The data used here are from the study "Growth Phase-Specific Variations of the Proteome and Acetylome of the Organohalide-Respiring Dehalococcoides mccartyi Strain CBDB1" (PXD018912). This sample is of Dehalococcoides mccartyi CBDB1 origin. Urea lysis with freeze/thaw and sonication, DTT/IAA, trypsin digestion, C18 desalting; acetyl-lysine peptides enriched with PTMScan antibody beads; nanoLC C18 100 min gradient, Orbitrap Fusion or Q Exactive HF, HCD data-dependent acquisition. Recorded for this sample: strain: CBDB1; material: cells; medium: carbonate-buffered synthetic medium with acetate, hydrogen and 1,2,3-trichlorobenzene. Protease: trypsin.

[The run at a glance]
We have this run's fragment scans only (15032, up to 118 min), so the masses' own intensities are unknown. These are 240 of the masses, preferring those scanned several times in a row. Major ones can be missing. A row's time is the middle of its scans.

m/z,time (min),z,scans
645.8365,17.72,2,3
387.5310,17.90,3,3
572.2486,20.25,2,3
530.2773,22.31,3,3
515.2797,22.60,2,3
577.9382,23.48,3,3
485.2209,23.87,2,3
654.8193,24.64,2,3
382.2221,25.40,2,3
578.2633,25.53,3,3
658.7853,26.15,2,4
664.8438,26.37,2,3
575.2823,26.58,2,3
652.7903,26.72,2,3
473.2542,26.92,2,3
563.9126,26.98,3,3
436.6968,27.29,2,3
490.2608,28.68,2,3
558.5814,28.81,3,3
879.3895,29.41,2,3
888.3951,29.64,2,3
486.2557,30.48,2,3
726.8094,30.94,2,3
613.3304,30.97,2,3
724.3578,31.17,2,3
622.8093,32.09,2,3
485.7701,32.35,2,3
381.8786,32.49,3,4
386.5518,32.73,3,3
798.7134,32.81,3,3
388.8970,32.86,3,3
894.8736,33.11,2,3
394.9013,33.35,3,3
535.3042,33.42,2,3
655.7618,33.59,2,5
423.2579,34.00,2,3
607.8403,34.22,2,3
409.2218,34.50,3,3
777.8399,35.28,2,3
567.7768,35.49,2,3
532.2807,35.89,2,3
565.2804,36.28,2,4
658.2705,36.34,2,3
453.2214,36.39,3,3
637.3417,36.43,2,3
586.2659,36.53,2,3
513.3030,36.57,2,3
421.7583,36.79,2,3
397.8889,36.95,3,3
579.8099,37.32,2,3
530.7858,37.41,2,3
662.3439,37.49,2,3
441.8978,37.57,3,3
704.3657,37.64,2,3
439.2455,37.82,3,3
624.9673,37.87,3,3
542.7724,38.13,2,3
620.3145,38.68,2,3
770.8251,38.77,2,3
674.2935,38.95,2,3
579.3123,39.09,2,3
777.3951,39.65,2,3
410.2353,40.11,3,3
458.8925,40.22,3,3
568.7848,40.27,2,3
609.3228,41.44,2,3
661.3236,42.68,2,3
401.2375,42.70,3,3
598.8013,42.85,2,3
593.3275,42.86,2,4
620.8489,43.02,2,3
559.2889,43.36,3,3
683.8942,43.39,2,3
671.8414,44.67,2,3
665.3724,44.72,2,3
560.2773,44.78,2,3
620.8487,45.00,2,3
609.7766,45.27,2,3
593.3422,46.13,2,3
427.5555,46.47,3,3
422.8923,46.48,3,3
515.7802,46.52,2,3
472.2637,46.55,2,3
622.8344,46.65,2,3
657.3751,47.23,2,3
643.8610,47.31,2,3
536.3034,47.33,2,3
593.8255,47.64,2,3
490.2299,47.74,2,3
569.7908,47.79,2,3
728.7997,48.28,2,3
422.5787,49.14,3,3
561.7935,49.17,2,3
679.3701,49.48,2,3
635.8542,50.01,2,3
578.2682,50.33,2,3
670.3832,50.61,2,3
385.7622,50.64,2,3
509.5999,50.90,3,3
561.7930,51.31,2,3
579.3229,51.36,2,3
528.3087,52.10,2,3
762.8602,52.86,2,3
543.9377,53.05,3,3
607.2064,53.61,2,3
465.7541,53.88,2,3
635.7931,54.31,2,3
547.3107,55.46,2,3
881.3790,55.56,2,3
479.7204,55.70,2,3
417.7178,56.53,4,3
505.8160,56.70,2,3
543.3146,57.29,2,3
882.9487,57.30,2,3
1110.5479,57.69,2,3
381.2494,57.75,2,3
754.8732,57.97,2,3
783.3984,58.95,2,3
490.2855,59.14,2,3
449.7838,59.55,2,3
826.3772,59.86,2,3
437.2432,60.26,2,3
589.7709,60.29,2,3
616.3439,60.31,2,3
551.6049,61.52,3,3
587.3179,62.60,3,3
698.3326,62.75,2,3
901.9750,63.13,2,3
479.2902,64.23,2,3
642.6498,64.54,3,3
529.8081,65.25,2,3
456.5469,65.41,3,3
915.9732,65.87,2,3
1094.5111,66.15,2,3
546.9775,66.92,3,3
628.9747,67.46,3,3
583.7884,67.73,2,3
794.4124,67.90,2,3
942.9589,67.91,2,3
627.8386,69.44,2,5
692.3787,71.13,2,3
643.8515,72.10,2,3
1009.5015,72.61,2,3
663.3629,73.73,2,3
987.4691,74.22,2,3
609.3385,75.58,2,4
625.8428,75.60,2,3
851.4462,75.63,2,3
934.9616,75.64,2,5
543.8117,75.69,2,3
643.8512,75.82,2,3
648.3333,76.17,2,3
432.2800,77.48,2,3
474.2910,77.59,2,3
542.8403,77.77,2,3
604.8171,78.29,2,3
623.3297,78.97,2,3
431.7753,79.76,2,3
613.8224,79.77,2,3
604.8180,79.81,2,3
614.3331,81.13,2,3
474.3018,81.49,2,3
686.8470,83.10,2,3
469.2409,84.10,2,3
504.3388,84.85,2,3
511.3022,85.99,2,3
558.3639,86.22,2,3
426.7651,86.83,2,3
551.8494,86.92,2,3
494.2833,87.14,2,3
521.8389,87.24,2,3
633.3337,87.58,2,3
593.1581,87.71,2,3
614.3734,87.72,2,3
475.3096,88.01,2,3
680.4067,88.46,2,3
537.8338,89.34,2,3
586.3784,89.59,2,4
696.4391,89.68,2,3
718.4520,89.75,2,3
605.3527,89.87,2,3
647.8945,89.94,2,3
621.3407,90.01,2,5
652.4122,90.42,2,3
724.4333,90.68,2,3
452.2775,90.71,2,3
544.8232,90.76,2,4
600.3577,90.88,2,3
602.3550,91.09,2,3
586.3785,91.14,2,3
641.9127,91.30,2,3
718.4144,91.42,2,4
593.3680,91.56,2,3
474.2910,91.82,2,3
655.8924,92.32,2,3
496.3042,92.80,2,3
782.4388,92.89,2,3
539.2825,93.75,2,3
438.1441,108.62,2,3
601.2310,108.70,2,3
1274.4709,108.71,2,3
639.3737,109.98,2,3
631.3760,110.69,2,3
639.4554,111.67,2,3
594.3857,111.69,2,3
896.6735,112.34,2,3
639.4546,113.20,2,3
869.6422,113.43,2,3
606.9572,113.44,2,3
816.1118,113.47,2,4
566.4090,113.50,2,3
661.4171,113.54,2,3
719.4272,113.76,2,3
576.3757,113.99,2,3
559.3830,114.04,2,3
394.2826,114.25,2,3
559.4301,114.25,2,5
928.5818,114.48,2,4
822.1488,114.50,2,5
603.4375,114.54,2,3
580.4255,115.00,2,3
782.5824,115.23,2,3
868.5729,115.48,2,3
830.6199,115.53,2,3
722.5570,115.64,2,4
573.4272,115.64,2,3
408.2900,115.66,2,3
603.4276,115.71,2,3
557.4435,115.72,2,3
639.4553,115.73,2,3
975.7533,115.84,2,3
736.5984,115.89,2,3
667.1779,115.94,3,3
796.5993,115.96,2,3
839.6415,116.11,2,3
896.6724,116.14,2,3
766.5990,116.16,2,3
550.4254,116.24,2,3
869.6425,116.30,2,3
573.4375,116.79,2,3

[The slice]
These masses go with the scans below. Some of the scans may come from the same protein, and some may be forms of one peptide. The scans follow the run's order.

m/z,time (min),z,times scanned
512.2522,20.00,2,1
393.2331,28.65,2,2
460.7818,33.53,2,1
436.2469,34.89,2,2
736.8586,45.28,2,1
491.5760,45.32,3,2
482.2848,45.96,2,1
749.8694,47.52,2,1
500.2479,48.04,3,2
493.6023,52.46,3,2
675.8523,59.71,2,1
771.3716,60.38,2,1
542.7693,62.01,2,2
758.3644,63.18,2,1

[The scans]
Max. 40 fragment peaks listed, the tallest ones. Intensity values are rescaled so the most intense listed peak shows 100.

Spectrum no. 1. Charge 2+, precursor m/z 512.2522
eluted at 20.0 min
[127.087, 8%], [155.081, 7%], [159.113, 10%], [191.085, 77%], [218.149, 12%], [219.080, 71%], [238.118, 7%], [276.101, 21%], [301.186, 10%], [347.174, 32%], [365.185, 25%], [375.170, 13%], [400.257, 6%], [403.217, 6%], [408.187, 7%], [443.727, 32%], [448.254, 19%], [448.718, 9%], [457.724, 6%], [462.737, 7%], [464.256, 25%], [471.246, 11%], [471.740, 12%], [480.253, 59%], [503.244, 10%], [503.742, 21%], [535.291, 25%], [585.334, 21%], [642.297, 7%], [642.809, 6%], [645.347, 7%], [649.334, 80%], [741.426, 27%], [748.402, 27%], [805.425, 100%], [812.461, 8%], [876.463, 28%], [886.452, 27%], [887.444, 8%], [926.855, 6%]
Likeliest peptide: M[+15.9949]AGVNAVM[+15.9949]AK (99%)
From: 3-isopropylmalate dehydratase small subunit (leuD, A0A916KLY0)
Peaks accounted for:
mz,ion
155.08,b2-CH4SO
191.09,a2
218.15,y2
219.08,b2
276.10,b3
301.19,y3-CH4SO
347.17,y3-H2O
365.19,y3
375.17,b4
400.26,y4-CH4SO
403.22,y8++
464.26,y4
480.25,precursor-CH4SO++
503.24,precursor-H2O++
503.74,precursor-NH3++
535.29,y5
585.33,y6-CH4SO
642.30,b7-NH3
649.33,y6
741.43,y8-CH4SO
748.40,y7
805.43,y8
812.46,y9-CH4SO
876.46,y9

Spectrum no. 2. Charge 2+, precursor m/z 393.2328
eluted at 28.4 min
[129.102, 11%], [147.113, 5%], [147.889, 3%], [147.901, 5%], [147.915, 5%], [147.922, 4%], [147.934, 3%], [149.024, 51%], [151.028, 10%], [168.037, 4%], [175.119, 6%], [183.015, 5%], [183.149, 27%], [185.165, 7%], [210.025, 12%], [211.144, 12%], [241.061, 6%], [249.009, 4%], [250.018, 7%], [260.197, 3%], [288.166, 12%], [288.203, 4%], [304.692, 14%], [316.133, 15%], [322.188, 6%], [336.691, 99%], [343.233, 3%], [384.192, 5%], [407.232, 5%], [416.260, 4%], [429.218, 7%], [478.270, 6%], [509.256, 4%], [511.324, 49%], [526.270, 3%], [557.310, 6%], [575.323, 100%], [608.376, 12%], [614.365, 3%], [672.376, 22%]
Likeliest peptide: IPPAM[+15.9949]LK (99%)
From: 3-isopropylmalate dehydratase small subunit (leuD, A0A916KLY0)
Peaks accounted for:
mz,ion
129.10,y1-H2O
147.11,y1
183.15,a2
211.14,b2
260.20,y2
288.17,y5++
304.69,y6-CH4SO++
316.13,PAM[+15.9949] internal
336.69,y6++
343.23,y3-CH4SO
407.23,y3
429.22,PAM[+15.9949]L internal
478.27,y4
511.32,y5-CH4SO
526.27,b5
575.32,y5
608.38,y6-CH4SO
672.38,y6

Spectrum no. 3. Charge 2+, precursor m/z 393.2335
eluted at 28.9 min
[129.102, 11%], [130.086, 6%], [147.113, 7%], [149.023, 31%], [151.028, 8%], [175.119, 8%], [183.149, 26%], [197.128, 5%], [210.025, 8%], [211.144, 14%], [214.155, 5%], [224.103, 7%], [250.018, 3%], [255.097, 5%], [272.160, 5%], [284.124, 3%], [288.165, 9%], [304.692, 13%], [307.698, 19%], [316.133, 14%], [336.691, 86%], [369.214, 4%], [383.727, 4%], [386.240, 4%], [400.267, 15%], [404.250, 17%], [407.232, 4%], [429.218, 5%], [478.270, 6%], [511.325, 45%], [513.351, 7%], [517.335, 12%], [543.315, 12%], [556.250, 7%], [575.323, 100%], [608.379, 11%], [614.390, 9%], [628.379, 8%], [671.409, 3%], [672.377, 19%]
The same precursor as scan 2. The peaks in common include scan 2's b2, y1, y3, y4, y5, y5++, y6 and y6++.
Likeliest peptide: IPPAM[+15.9949]LK (99%)
From: 3-isopropylmalate dehydratase small subunit (leuD, A0A916KLY0)
Peaks accounted for:
mz,ion
129.10,y1-H2O
130.09,y1-NH3
147.11,y1
183.15,a2
211.14,b2
288.17,y5++
304.69,y6-CH4SO++
316.13,PAM[+15.9949] internal
336.69,y6++
407.23,y3
429.22,PAM[+15.9949]L internal
478.27,y4
511.33,y5-CH4SO
575.32,y5
608.38,y6-CH4SO
672.38,y6

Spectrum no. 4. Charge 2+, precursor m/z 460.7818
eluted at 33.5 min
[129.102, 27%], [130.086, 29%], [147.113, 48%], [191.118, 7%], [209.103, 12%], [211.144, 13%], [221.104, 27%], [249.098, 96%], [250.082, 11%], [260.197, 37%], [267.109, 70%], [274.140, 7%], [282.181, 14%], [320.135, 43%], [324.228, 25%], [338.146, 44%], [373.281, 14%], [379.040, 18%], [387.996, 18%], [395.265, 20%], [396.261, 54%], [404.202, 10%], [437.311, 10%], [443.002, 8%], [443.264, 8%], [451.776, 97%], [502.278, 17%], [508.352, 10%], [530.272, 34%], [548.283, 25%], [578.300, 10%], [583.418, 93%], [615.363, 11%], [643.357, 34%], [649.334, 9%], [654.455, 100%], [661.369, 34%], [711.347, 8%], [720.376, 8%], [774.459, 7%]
Likeliest peptide: EHAPLIIK (99%)
From: 3-isopropylmalate dehydratase small subunit (leuD, A0A916KLY0)
Peaks accounted for:
mz,ion
129.10,y1-H2O
130.09,y1-NH3
147.11,y1
209.10,HA internal
211.14,PL internal
249.10,b2-H2O
260.20,y2
267.11,b2
282.18,APL internal
320.14,b3-H2O
324.23,PLI internal
338.15,b3
373.28,y3
395.27,APLI internal
396.26,y7++
437.31,PLII internal
451.78,precursor-H2O++
530.27,b5-H2O
548.28,b5
583.42,y5
643.36,b6-H2O
654.46,y6
661.37,b6
774.46,b7

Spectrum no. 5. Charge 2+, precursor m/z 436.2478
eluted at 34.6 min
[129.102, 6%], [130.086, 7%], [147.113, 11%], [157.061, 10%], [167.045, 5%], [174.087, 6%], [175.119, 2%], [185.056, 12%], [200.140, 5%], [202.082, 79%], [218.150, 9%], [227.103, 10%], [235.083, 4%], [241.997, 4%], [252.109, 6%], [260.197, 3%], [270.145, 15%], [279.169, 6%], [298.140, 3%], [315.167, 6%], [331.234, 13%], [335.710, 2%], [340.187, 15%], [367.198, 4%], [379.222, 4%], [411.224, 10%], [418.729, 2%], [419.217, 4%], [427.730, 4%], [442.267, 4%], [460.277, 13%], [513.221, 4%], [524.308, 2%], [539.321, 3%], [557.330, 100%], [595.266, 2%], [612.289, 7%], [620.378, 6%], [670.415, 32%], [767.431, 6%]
Likeliest peptide: SNLPELAK (99%)
From: 3-isopropylmalate dehydratase small subunit (leuD, A0A916KLY0)
Peaks accounted for:
mz,ion
129.10,y1-H2O
130.09,y1-NH3
147.11,y1
174.09,a2
185.06,b2-NH3
200.14,y2-H2O
202.08,b2
218.15,y2
227.10,PE internal
279.17,y5++
298.14,b3-NH3
315.17,b3
331.23,y3
335.71,y6++
340.19,LPE internal
411.22,PELA internal
427.73,precursor-NH3++
442.27,y4-H2O
460.28,y4
539.32,y5-H2O
557.33,y5
670.42,y6
767.43,y7-NH3

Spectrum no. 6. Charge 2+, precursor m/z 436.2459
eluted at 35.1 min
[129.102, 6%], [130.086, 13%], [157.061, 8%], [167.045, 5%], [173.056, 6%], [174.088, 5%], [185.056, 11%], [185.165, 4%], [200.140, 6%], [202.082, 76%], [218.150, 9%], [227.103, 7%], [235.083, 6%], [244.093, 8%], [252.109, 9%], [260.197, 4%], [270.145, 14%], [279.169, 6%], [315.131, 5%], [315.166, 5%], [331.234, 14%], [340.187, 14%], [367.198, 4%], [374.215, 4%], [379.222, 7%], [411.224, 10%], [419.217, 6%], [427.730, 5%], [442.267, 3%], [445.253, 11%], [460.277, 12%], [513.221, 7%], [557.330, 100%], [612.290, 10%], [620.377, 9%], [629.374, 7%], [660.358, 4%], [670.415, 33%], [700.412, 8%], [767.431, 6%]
The same precursor as scan 5. The peaks in common include that scan's b2, b3, y2, y3, y4, y5, y5++ and y6.
Likeliest peptide: SNLPELAK (98%)
From: 3-isopropylmalate dehydratase small subunit (leuD, A0A916KLY0)
Peaks accounted for:
mz,ion
129.10,y1-H2O
130.09,y1-NH3
174.09,a2
185.06,b2-NH3
200.14,y2-H2O
202.08,b2
218.15,y2
227.10,PE internal
279.17,y5++
315.17,b3
331.23,y3
340.19,LPE internal
411.22,PELA internal
427.73,precursor-NH3++
442.27,y4-H2O
460.28,y4
557.33,y5
670.42,y6
767.43,y7-NH3

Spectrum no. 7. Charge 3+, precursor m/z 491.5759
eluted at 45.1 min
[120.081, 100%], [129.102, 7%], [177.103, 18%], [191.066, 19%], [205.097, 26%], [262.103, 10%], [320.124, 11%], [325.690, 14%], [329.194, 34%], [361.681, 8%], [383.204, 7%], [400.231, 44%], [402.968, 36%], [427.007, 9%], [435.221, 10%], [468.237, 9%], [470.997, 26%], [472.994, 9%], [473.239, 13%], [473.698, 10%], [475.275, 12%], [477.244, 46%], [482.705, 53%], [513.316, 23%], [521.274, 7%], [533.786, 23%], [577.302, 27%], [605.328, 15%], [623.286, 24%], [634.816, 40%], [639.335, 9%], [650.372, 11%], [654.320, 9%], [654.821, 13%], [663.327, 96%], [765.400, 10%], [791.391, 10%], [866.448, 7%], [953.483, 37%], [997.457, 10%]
Likeliest peptide: FGDSISTDHIAPGR (99%)
From: 3-isopropylmalate dehydratase small subunit (leuD, A0A916KLY0)
Peaks accounted for:
mz,ion
120.08,immonium F
177.10,a2
205.10,b2
320.12,b3
325.69,y6++
329.19,y3
383.20,y7++
400.23,y4
468.24,y9-H2O++
477.24,y9++
513.32,y5
533.79,y10++
577.30,y11++
634.82,y12++
650.37,y6
654.32,y13-H2O++
654.82,y13-H2O++ iso1
663.33,y13++
765.40,y7
866.45,y8
953.48,y9

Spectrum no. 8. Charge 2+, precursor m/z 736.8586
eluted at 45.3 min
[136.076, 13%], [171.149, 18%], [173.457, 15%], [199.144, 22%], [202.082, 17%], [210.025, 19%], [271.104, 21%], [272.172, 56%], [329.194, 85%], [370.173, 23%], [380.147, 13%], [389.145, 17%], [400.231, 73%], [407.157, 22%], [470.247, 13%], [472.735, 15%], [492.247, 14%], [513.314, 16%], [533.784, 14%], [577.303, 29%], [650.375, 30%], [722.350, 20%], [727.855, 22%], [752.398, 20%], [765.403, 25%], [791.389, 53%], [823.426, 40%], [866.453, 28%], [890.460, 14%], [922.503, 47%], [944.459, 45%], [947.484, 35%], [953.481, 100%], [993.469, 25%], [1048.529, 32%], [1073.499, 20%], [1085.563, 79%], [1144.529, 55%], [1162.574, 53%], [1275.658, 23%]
The same neutral mass as scan 7, at another charge and at about the same time. The peaks in common include scan 7's y4, y5, y6, y7, y8, y9, y10++ and y11++.
Likeliest peptide: FGDSISTDHIAPGR (99%)
From: 3-isopropylmalate dehydratase small subunit (leuD, A0A916KLY0)
Peaks accounted for:
mz,ion
329.19,y3
389.15,b4-H2O
400.23,y4
407.16,b4
513.31,y5
533.78,y10++
577.30,y11++
650.38,y6
727.86,precursor-H2O++
765.40,y7
866.45,y8
953.48,y9
1073.50,b10
1144.53,b11
Probably co-isolated: VVINTGVGEAVSNSK/2 at m/z 737.40, with b2 199.14, y8 791.39, y9 890.46, y10 947.48, y11 1048.53, y12 1162.57, y13 1275.66

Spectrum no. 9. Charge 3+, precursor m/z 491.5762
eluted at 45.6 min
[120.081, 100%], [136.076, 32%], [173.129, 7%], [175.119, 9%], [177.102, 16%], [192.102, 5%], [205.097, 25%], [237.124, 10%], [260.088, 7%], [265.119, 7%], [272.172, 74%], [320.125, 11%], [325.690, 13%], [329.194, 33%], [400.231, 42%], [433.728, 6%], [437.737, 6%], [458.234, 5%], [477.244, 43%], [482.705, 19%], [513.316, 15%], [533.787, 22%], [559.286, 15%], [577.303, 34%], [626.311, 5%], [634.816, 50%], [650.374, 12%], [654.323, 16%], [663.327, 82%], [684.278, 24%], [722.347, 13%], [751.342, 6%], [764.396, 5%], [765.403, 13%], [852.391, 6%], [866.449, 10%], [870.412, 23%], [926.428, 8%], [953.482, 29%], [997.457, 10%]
Same precursor as scan 7. Shared peaks include that scan's y7, y8, y9, y9++, y10++, y11++, y12++ and y13++.
Likeliest peptide: FGDSISTDHIAPGR (99%)
From: 3-isopropylmalate dehydratase small subunit (leuD, A0A916KLY0)
Peaks accounted for:
mz,ion
120.08,immonium F
175.12,y1
177.10,a2
205.10,b2
260.09,GDS internal
320.13,b3
325.69,y6++
329.19,y3
400.23,y4
433.73,y8++
477.24,y9++
513.32,y5
533.79,y10++
577.30,y11++
634.82,y12++
650.37,y6
654.32,y13-H2O++
663.33,y13++
765.40,y7
866.45,y8
953.48,y9

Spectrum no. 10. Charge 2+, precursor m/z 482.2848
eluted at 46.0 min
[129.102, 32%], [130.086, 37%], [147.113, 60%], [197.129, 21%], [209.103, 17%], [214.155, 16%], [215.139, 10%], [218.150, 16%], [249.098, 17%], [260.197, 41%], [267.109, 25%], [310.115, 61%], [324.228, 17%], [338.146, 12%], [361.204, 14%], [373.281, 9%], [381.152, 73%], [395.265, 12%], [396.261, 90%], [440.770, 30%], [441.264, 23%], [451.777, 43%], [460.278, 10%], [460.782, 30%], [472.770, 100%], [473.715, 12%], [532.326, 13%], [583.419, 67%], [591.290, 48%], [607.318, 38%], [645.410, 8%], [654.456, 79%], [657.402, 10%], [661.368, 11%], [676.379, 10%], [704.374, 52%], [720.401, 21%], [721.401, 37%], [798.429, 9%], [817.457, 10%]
Against scan 4, the neutral mass is about 43.01 Da heavier. Recurring here: scan 4's y1, y2, y3, y5, y6 and y7++. Shifted by that mass: that scan's b2 to 310.12, b3 to 381.15, b5 to 591.29, b6 to 704.37, b7 to 817.46.
Likeliest peptide: [+43.0058]-EHAPLIIK (85%)
From: 3-isopropylmalate dehydratase small subunit (leuD, A0A916KLY0)
Peaks accounted for:
mz,ion
129.10,y1-H2O
130.09,y1-NH3
147.11,y1
209.10,HA internal
260.20,y2
310.12,b2
324.23,PLI internal
373.28,y3
381.15,b3
395.27,APLI internal
396.26,y7++
583.42,y5
591.29,b5
654.46,y6
676.38,a6
704.37,b6
817.46,b7

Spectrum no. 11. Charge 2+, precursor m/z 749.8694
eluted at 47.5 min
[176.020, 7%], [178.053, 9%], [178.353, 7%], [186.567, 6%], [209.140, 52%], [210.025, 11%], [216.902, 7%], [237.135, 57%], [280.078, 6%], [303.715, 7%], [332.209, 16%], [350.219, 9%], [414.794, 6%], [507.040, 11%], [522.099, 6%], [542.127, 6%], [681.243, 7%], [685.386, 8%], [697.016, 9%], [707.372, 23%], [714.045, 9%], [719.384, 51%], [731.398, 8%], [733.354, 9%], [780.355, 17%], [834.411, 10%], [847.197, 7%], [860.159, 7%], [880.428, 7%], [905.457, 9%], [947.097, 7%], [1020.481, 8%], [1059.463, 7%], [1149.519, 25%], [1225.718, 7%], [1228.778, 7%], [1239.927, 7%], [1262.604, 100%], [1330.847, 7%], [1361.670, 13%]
Likeliest peptide: HVLEDADPTFAQR (99%)
From: 3-isopropylmalate dehydratase small subunit (leuD, A0A916KLY0)
Peaks accounted for:
mz,ion
209.14,a2
237.14,b2
332.21,b3-H2O
350.22,b3
719.38,y6
780.36,b7
834.41,y7
905.46,y8
1020.48,y9
1149.52,y10
1262.60,y11
1361.67,y12

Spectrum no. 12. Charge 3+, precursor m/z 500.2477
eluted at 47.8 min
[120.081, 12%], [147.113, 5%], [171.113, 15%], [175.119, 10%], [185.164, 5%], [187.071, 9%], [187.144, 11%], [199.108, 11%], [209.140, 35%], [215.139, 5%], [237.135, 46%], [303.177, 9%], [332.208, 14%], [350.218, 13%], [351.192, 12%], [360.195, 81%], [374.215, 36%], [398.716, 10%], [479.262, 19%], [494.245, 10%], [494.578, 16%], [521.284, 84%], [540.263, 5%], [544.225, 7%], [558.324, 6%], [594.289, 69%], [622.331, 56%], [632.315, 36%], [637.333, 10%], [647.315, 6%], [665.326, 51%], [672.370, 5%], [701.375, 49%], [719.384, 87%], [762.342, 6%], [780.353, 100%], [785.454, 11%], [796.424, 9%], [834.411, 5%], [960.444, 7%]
Same neutral mass as scan 11, in a different charge state and at about the same time. The peaks in common include scan 11's b2, b3, b7, y6 and y7.
Likeliest peptide: HVLEDADPTFAQR (99%)
From: 3-isopropylmalate dehydratase small subunit (leuD, A0A916KLY0)
Peaks accounted for:
mz,ion
120.08,immonium F
171.11,PT-CO internal
175.12,y1
187.07,DA internal
199.11,PT internal
209.14,a2
237.14,b2
303.18,y2
332.21,b3-H2O
350.22,b3
351.19,y6-H2O++
360.20,y6++
374.22,y3
479.26,b4
494.25,precursor-H2O+++
494.58,precursor-H2O+++ iso1
521.28,y4
594.29,b5
622.33,y5
637.33,a6
647.32,b6-H2O
665.33,b6
701.38,y6-H2O
719.38,y6
762.34,b7-H2O
780.35,b7
834.41,y7
960.44,b9-H2O

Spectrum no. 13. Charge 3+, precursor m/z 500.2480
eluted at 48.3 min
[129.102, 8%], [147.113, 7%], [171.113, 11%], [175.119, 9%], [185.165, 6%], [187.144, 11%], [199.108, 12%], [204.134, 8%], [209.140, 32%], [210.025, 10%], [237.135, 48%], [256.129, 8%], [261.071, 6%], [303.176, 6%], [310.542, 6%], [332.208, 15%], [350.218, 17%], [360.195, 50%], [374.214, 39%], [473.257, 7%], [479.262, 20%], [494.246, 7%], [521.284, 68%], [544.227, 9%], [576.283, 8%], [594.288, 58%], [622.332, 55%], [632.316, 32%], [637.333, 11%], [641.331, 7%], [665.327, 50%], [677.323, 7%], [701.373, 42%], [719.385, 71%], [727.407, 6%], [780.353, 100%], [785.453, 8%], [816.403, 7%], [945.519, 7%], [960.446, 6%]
Same precursor as scan 12. The peaks in common include that scan's b7, y1, y2, y3, y4, y5, y6 and y6++.
Likeliest peptide: HVLEDADPTFAQR (99%)
From: 3-isopropylmalate dehydratase small subunit (leuD, A0A916KLY0)
Peaks accounted for:
mz,ion
171.11,PT-CO internal
175.12,y1
199.11,PT internal
209.14,a2
237.14,b2
303.18,y2
332.21,b3-H2O
350.22,b3
360.20,y6++
374.21,y3
479.26,b4
494.25,precursor-H2O+++
521.28,y4
576.28,b5-H2O
594.29,b5
622.33,y5
637.33,a6
665.33,b6
701.37,y6-H2O
719.39,y6
780.35,b7
816.40,y7-H2O
960.45,b9-H2O

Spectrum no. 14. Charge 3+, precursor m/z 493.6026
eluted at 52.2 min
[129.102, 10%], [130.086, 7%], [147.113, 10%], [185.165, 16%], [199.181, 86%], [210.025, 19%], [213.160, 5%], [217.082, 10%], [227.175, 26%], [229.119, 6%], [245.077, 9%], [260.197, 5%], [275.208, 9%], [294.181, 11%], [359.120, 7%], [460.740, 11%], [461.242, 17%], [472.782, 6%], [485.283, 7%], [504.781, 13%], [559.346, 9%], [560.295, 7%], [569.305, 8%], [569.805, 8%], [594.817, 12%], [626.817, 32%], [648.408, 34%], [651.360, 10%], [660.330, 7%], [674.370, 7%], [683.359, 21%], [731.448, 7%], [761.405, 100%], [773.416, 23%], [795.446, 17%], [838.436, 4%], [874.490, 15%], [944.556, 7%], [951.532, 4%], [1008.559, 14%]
Likeliest peptide: ILDEGGVM[+15.9949]PYIKK (99%)
From: 3-isopropylmalate dehydratase small subunit (leuD, A0A916KLY0)
Peaks accounted for:
mz,ion
129.10,y1-H2O
130.09,y1-NH3
147.11,y1
199.18,a2
217.08,DE-CO internal
227.18,b2
229.12,LD internal
245.08,DE internal
275.21,y2
359.12,DEGG internal
472.78,y9-CH4SO++
504.78,y9++
560.30,y10-H2O++
569.31,y10++
569.81,y10++ iso1
594.82,y11-CH4SO++
626.82,y11++
648.41,y5
651.36,y12-CH4SO++
683.36,y12++
731.45,y6-CH4SO
795.45,y6
944.56,y9-CH4SO
951.53,y8
1008.56,y9
Probably co-isolated: LLSDAVELK/2 at m/z 494.29, with y2 260.20, y5 559.35, y6 674.37, y7 761.41, y8 874.49

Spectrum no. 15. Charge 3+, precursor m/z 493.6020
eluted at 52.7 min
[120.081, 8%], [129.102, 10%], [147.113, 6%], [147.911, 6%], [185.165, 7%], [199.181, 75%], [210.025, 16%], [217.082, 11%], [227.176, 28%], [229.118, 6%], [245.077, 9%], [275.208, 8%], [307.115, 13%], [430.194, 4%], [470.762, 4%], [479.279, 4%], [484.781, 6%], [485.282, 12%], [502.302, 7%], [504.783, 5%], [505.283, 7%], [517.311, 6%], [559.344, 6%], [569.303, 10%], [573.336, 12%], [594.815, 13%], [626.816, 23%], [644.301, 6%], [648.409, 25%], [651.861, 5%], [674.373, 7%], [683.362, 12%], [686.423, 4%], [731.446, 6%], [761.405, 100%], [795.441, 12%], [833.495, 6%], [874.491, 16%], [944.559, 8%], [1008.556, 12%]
Same precursor as scan 14. Recurring here: scan 14's y2, y5, y6, y9, y9++, y10++, y11++ and y12++.
Likeliest peptide: ILDEGGVM[+15.9949]PYIKK (99%)
From: 3-isopropylmalate dehydratase small subunit (leuD, A0A916KLY0)
Peaks accounted for:
mz,ion
129.10,y1-H2O
147.11,y1
199.18,a2
217.08,DE-CO internal
227.18,b2
229.12,LD internal
245.08,DE internal
275.21,y2
502.30,PYIK internal
504.78,y9++
569.30,y10++
594.82,y11-CH4SO++
626.82,y11++
648.41,y5
683.36,y12++
731.45,y6-CH4SO
795.44,y6
944.56,y9-CH4SO
1008.56,y9
Probably co-isolated: LLSDAVELK/2 at m/z 494.29, with y5 559.34, y6 674.37, y7 761.41, y8 874.49

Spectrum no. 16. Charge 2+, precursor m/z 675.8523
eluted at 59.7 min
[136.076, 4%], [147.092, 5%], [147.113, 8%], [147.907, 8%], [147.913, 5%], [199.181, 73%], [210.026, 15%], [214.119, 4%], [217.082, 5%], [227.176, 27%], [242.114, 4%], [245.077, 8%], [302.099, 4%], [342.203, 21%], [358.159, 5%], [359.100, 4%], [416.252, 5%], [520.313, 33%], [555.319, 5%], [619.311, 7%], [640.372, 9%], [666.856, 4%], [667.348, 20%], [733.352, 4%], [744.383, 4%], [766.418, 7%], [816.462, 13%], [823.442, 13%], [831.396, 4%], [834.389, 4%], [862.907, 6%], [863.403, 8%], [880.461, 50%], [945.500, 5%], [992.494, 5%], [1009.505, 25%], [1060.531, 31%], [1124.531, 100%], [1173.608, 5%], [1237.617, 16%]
Compared with scan 15, the neutral mass is about 128.09 Da lighter. The peaks in common include that scan's b2 and y1. Shifted by that mass, divided by the ion's charge: that scan's y5 to 520.31 (y4 here), y6 to 667.35 (y5 here), y9 to 880.46 (y8 here), y12++ to 619.31 (y11++ here).
Likeliest peptide: ILDEGGVM[+15.9949]PYIK (99%)
From: 3-isopropylmalate dehydratase small subunit (leuD, A0A916KLY0)
Peaks accounted for:
mz,ion
136.08,immonium Y
147.11,y1
199.18,a2
214.12,GGV internal
217.08,DE-CO internal
227.18,b2
245.08,DE internal
302.10,DEG internal
342.20,b3
358.16,LDE internal
520.31,y4
619.31,y11++
667.35,y5
766.42,y6
816.46,y8-CH4SO
823.44,y7
831.40,b8
880.46,y8
945.50,y9-CH4SO
1009.51,y9
1060.53,y10-CH4SO
1124.53,y10
1237.62,y11

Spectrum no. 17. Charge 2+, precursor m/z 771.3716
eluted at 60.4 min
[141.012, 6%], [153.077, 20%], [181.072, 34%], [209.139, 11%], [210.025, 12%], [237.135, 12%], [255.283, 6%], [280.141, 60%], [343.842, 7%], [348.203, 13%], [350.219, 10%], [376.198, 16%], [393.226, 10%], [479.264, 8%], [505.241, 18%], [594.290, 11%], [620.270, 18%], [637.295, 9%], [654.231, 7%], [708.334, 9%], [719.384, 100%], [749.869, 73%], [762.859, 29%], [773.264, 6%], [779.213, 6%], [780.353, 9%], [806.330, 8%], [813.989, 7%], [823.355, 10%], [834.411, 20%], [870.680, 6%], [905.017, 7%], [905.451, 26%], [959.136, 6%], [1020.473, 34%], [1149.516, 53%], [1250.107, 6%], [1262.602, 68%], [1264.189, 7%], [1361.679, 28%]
Compared with scan 11, the neutral mass is about 43.00 Da heavier. Shared peaks include scan 11's y6, y7, y8, y9, y10, y11 and y12. Moved by the same mass: scan 11's b2 to 280.14, b3 to 393.23, b7 to 823.36.
Likeliest peptide: [+43.0058]-HVLEDADPTFAQR (85%)
From: 3-isopropylmalate dehydratase small subunit (leuD, A0A916KLY0)
Peaks accounted for:
mz,ion
153.08,a1
181.07,b1
280.14,b2
393.23,b3
637.30,b5
708.33,b6
719.38,y6
762.86,precursor-NH3++
823.36,b7
834.41,y7
905.45,y8
1020.47,y9
1149.52,y10
1262.60,y11
1361.68,y12

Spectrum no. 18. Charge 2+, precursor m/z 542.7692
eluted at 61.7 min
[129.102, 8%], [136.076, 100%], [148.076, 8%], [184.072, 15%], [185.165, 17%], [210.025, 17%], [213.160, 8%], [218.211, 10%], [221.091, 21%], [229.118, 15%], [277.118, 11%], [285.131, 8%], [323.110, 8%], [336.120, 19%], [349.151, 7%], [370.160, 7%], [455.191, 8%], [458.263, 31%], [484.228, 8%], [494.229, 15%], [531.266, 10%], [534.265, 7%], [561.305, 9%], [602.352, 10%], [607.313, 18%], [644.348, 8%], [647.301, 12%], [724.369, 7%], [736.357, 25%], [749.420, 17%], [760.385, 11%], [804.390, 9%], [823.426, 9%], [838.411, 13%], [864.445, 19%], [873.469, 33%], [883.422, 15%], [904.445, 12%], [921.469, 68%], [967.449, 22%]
Likeliest peptide: YGDFKLNEV (99%)
From: 3-isopropylmalate dehydratase small subunit (leuD, A0A916KLY0)
Peaks accounted for:
mz,ion
136.08,immonium Y
221.09,b2
229.12,y2-H2O
336.12,b3
484.23,b8++
602.35,y5
724.37,b6
749.42,y6
838.41,b7
864.45,y7
904.45,y8-NH3
921.47,y8
967.45,b8

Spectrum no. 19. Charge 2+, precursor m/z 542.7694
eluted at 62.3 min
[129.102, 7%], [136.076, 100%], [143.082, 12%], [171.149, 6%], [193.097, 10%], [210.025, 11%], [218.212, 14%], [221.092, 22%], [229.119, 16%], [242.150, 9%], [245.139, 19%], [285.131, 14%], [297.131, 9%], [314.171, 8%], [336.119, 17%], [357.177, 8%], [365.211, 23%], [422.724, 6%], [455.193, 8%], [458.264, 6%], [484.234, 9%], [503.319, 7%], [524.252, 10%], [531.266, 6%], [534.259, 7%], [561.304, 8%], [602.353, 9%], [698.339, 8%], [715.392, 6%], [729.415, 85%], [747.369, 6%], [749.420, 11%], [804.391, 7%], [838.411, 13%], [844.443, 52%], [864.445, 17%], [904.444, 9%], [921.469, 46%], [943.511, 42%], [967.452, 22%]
The same precursor as scan 18. The peaks in common include that scan's b3, b7, b8, b8++, y5, y6, y7 and y8.
Likeliest peptide: YGDFKLNEV (99%)
From: 3-isopropylmalate dehydratase small subunit (leuD, A0A916KLY0)
Peaks accounted for:
mz,ion
136.08,immonium Y
193.10,a2
221.09,b2
229.12,y2-H2O
336.12,b3
357.18,LNE internal
484.23,b8++
534.26,precursor-NH3++
602.35,y5
749.42,y6
838.41,b7
864.45,y7
904.44,y8-NH3
921.47,y8
967.45,b8

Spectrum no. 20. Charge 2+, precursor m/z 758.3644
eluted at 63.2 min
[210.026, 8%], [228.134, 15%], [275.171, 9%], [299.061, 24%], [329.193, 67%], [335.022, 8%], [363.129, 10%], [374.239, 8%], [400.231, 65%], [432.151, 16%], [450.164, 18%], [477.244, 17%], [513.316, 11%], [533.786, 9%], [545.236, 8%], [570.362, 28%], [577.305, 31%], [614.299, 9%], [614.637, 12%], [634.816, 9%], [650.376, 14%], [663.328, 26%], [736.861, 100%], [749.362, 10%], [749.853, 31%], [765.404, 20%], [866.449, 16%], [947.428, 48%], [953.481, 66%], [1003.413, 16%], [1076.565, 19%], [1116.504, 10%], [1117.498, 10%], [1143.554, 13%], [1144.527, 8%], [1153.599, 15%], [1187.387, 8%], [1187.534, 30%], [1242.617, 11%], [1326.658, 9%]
Against scan 9, this peptide measures about 43.01 Da heavier. Shared peaks include scan 9's y7, y8, y9, y9++, y10++, y11++, y12++ and y13++. Shifted by that mass: scan 9's b3 to 363.13.
Likeliest peptide: [+43.0058]-FGDSISTDHIAPGR (85%)
From: 3-isopropylmalate dehydratase small subunit (leuD, A0A916KLY0)
Peaks accounted for:
mz,ion
329.19,y3
363.13,b3
400.23,y4
432.15,b4-H2O
450.16,b4
477.24,y9++
513.32,y5
533.79,y10++
545.24,b5-H2O
577.31,y11++
634.82,y12++
650.38,y6
663.33,y13++
749.36,precursor-H2O++
749.85,precursor-NH3++
765.40,y7
866.45,y8
953.48,y9
1003.41,b9
1116.50,b10
1117.50,b10 iso1
1153.60,y11
1187.53,b11

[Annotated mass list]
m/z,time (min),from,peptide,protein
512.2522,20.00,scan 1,M[+15.9949]AGVNAVM[+15.9949]AK,leuD
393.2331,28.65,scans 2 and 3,IPPAM[+15.9949]LK,leuD
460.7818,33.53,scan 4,EHAPLIIK,leuD
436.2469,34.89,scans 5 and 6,SNLPELAK,leuD
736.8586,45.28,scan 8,FGDSISTDHIAPGR,leuD
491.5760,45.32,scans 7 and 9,FGDSISTDHIAPGR,leuD
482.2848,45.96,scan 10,[+43.0058]-EHAPLIIK,leuD
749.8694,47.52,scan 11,HVLEDADPTFAQR,leuD
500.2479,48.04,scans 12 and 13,HVLEDADPTFAQR,leuD
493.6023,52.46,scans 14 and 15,ILDEGGVM[+15.9949]PYIKK,leuD
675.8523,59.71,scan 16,ILDEGGVM[+15.9949]PYIK,leuD
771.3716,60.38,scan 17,[+43.0058]-HVLEDADPTFAQR,leuD
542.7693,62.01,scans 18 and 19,YGDFKLNEV,leuD
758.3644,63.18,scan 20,[+43.0058]-FGDSISTDHIAPGR,leuD

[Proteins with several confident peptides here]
- Scans 1, 2, 3, 4, 5, 6, 7, 8, 9, 10, 11, 12, 13, 14, 15, 16, 17, 18, 19 and 20: 9 peptides of 3-isopropylmalate dehydratase small subunit (leuD, A0A916KLY0). These scans cover residues 9-22, 28-48, 68-85 and 139-167 of its 167 residues.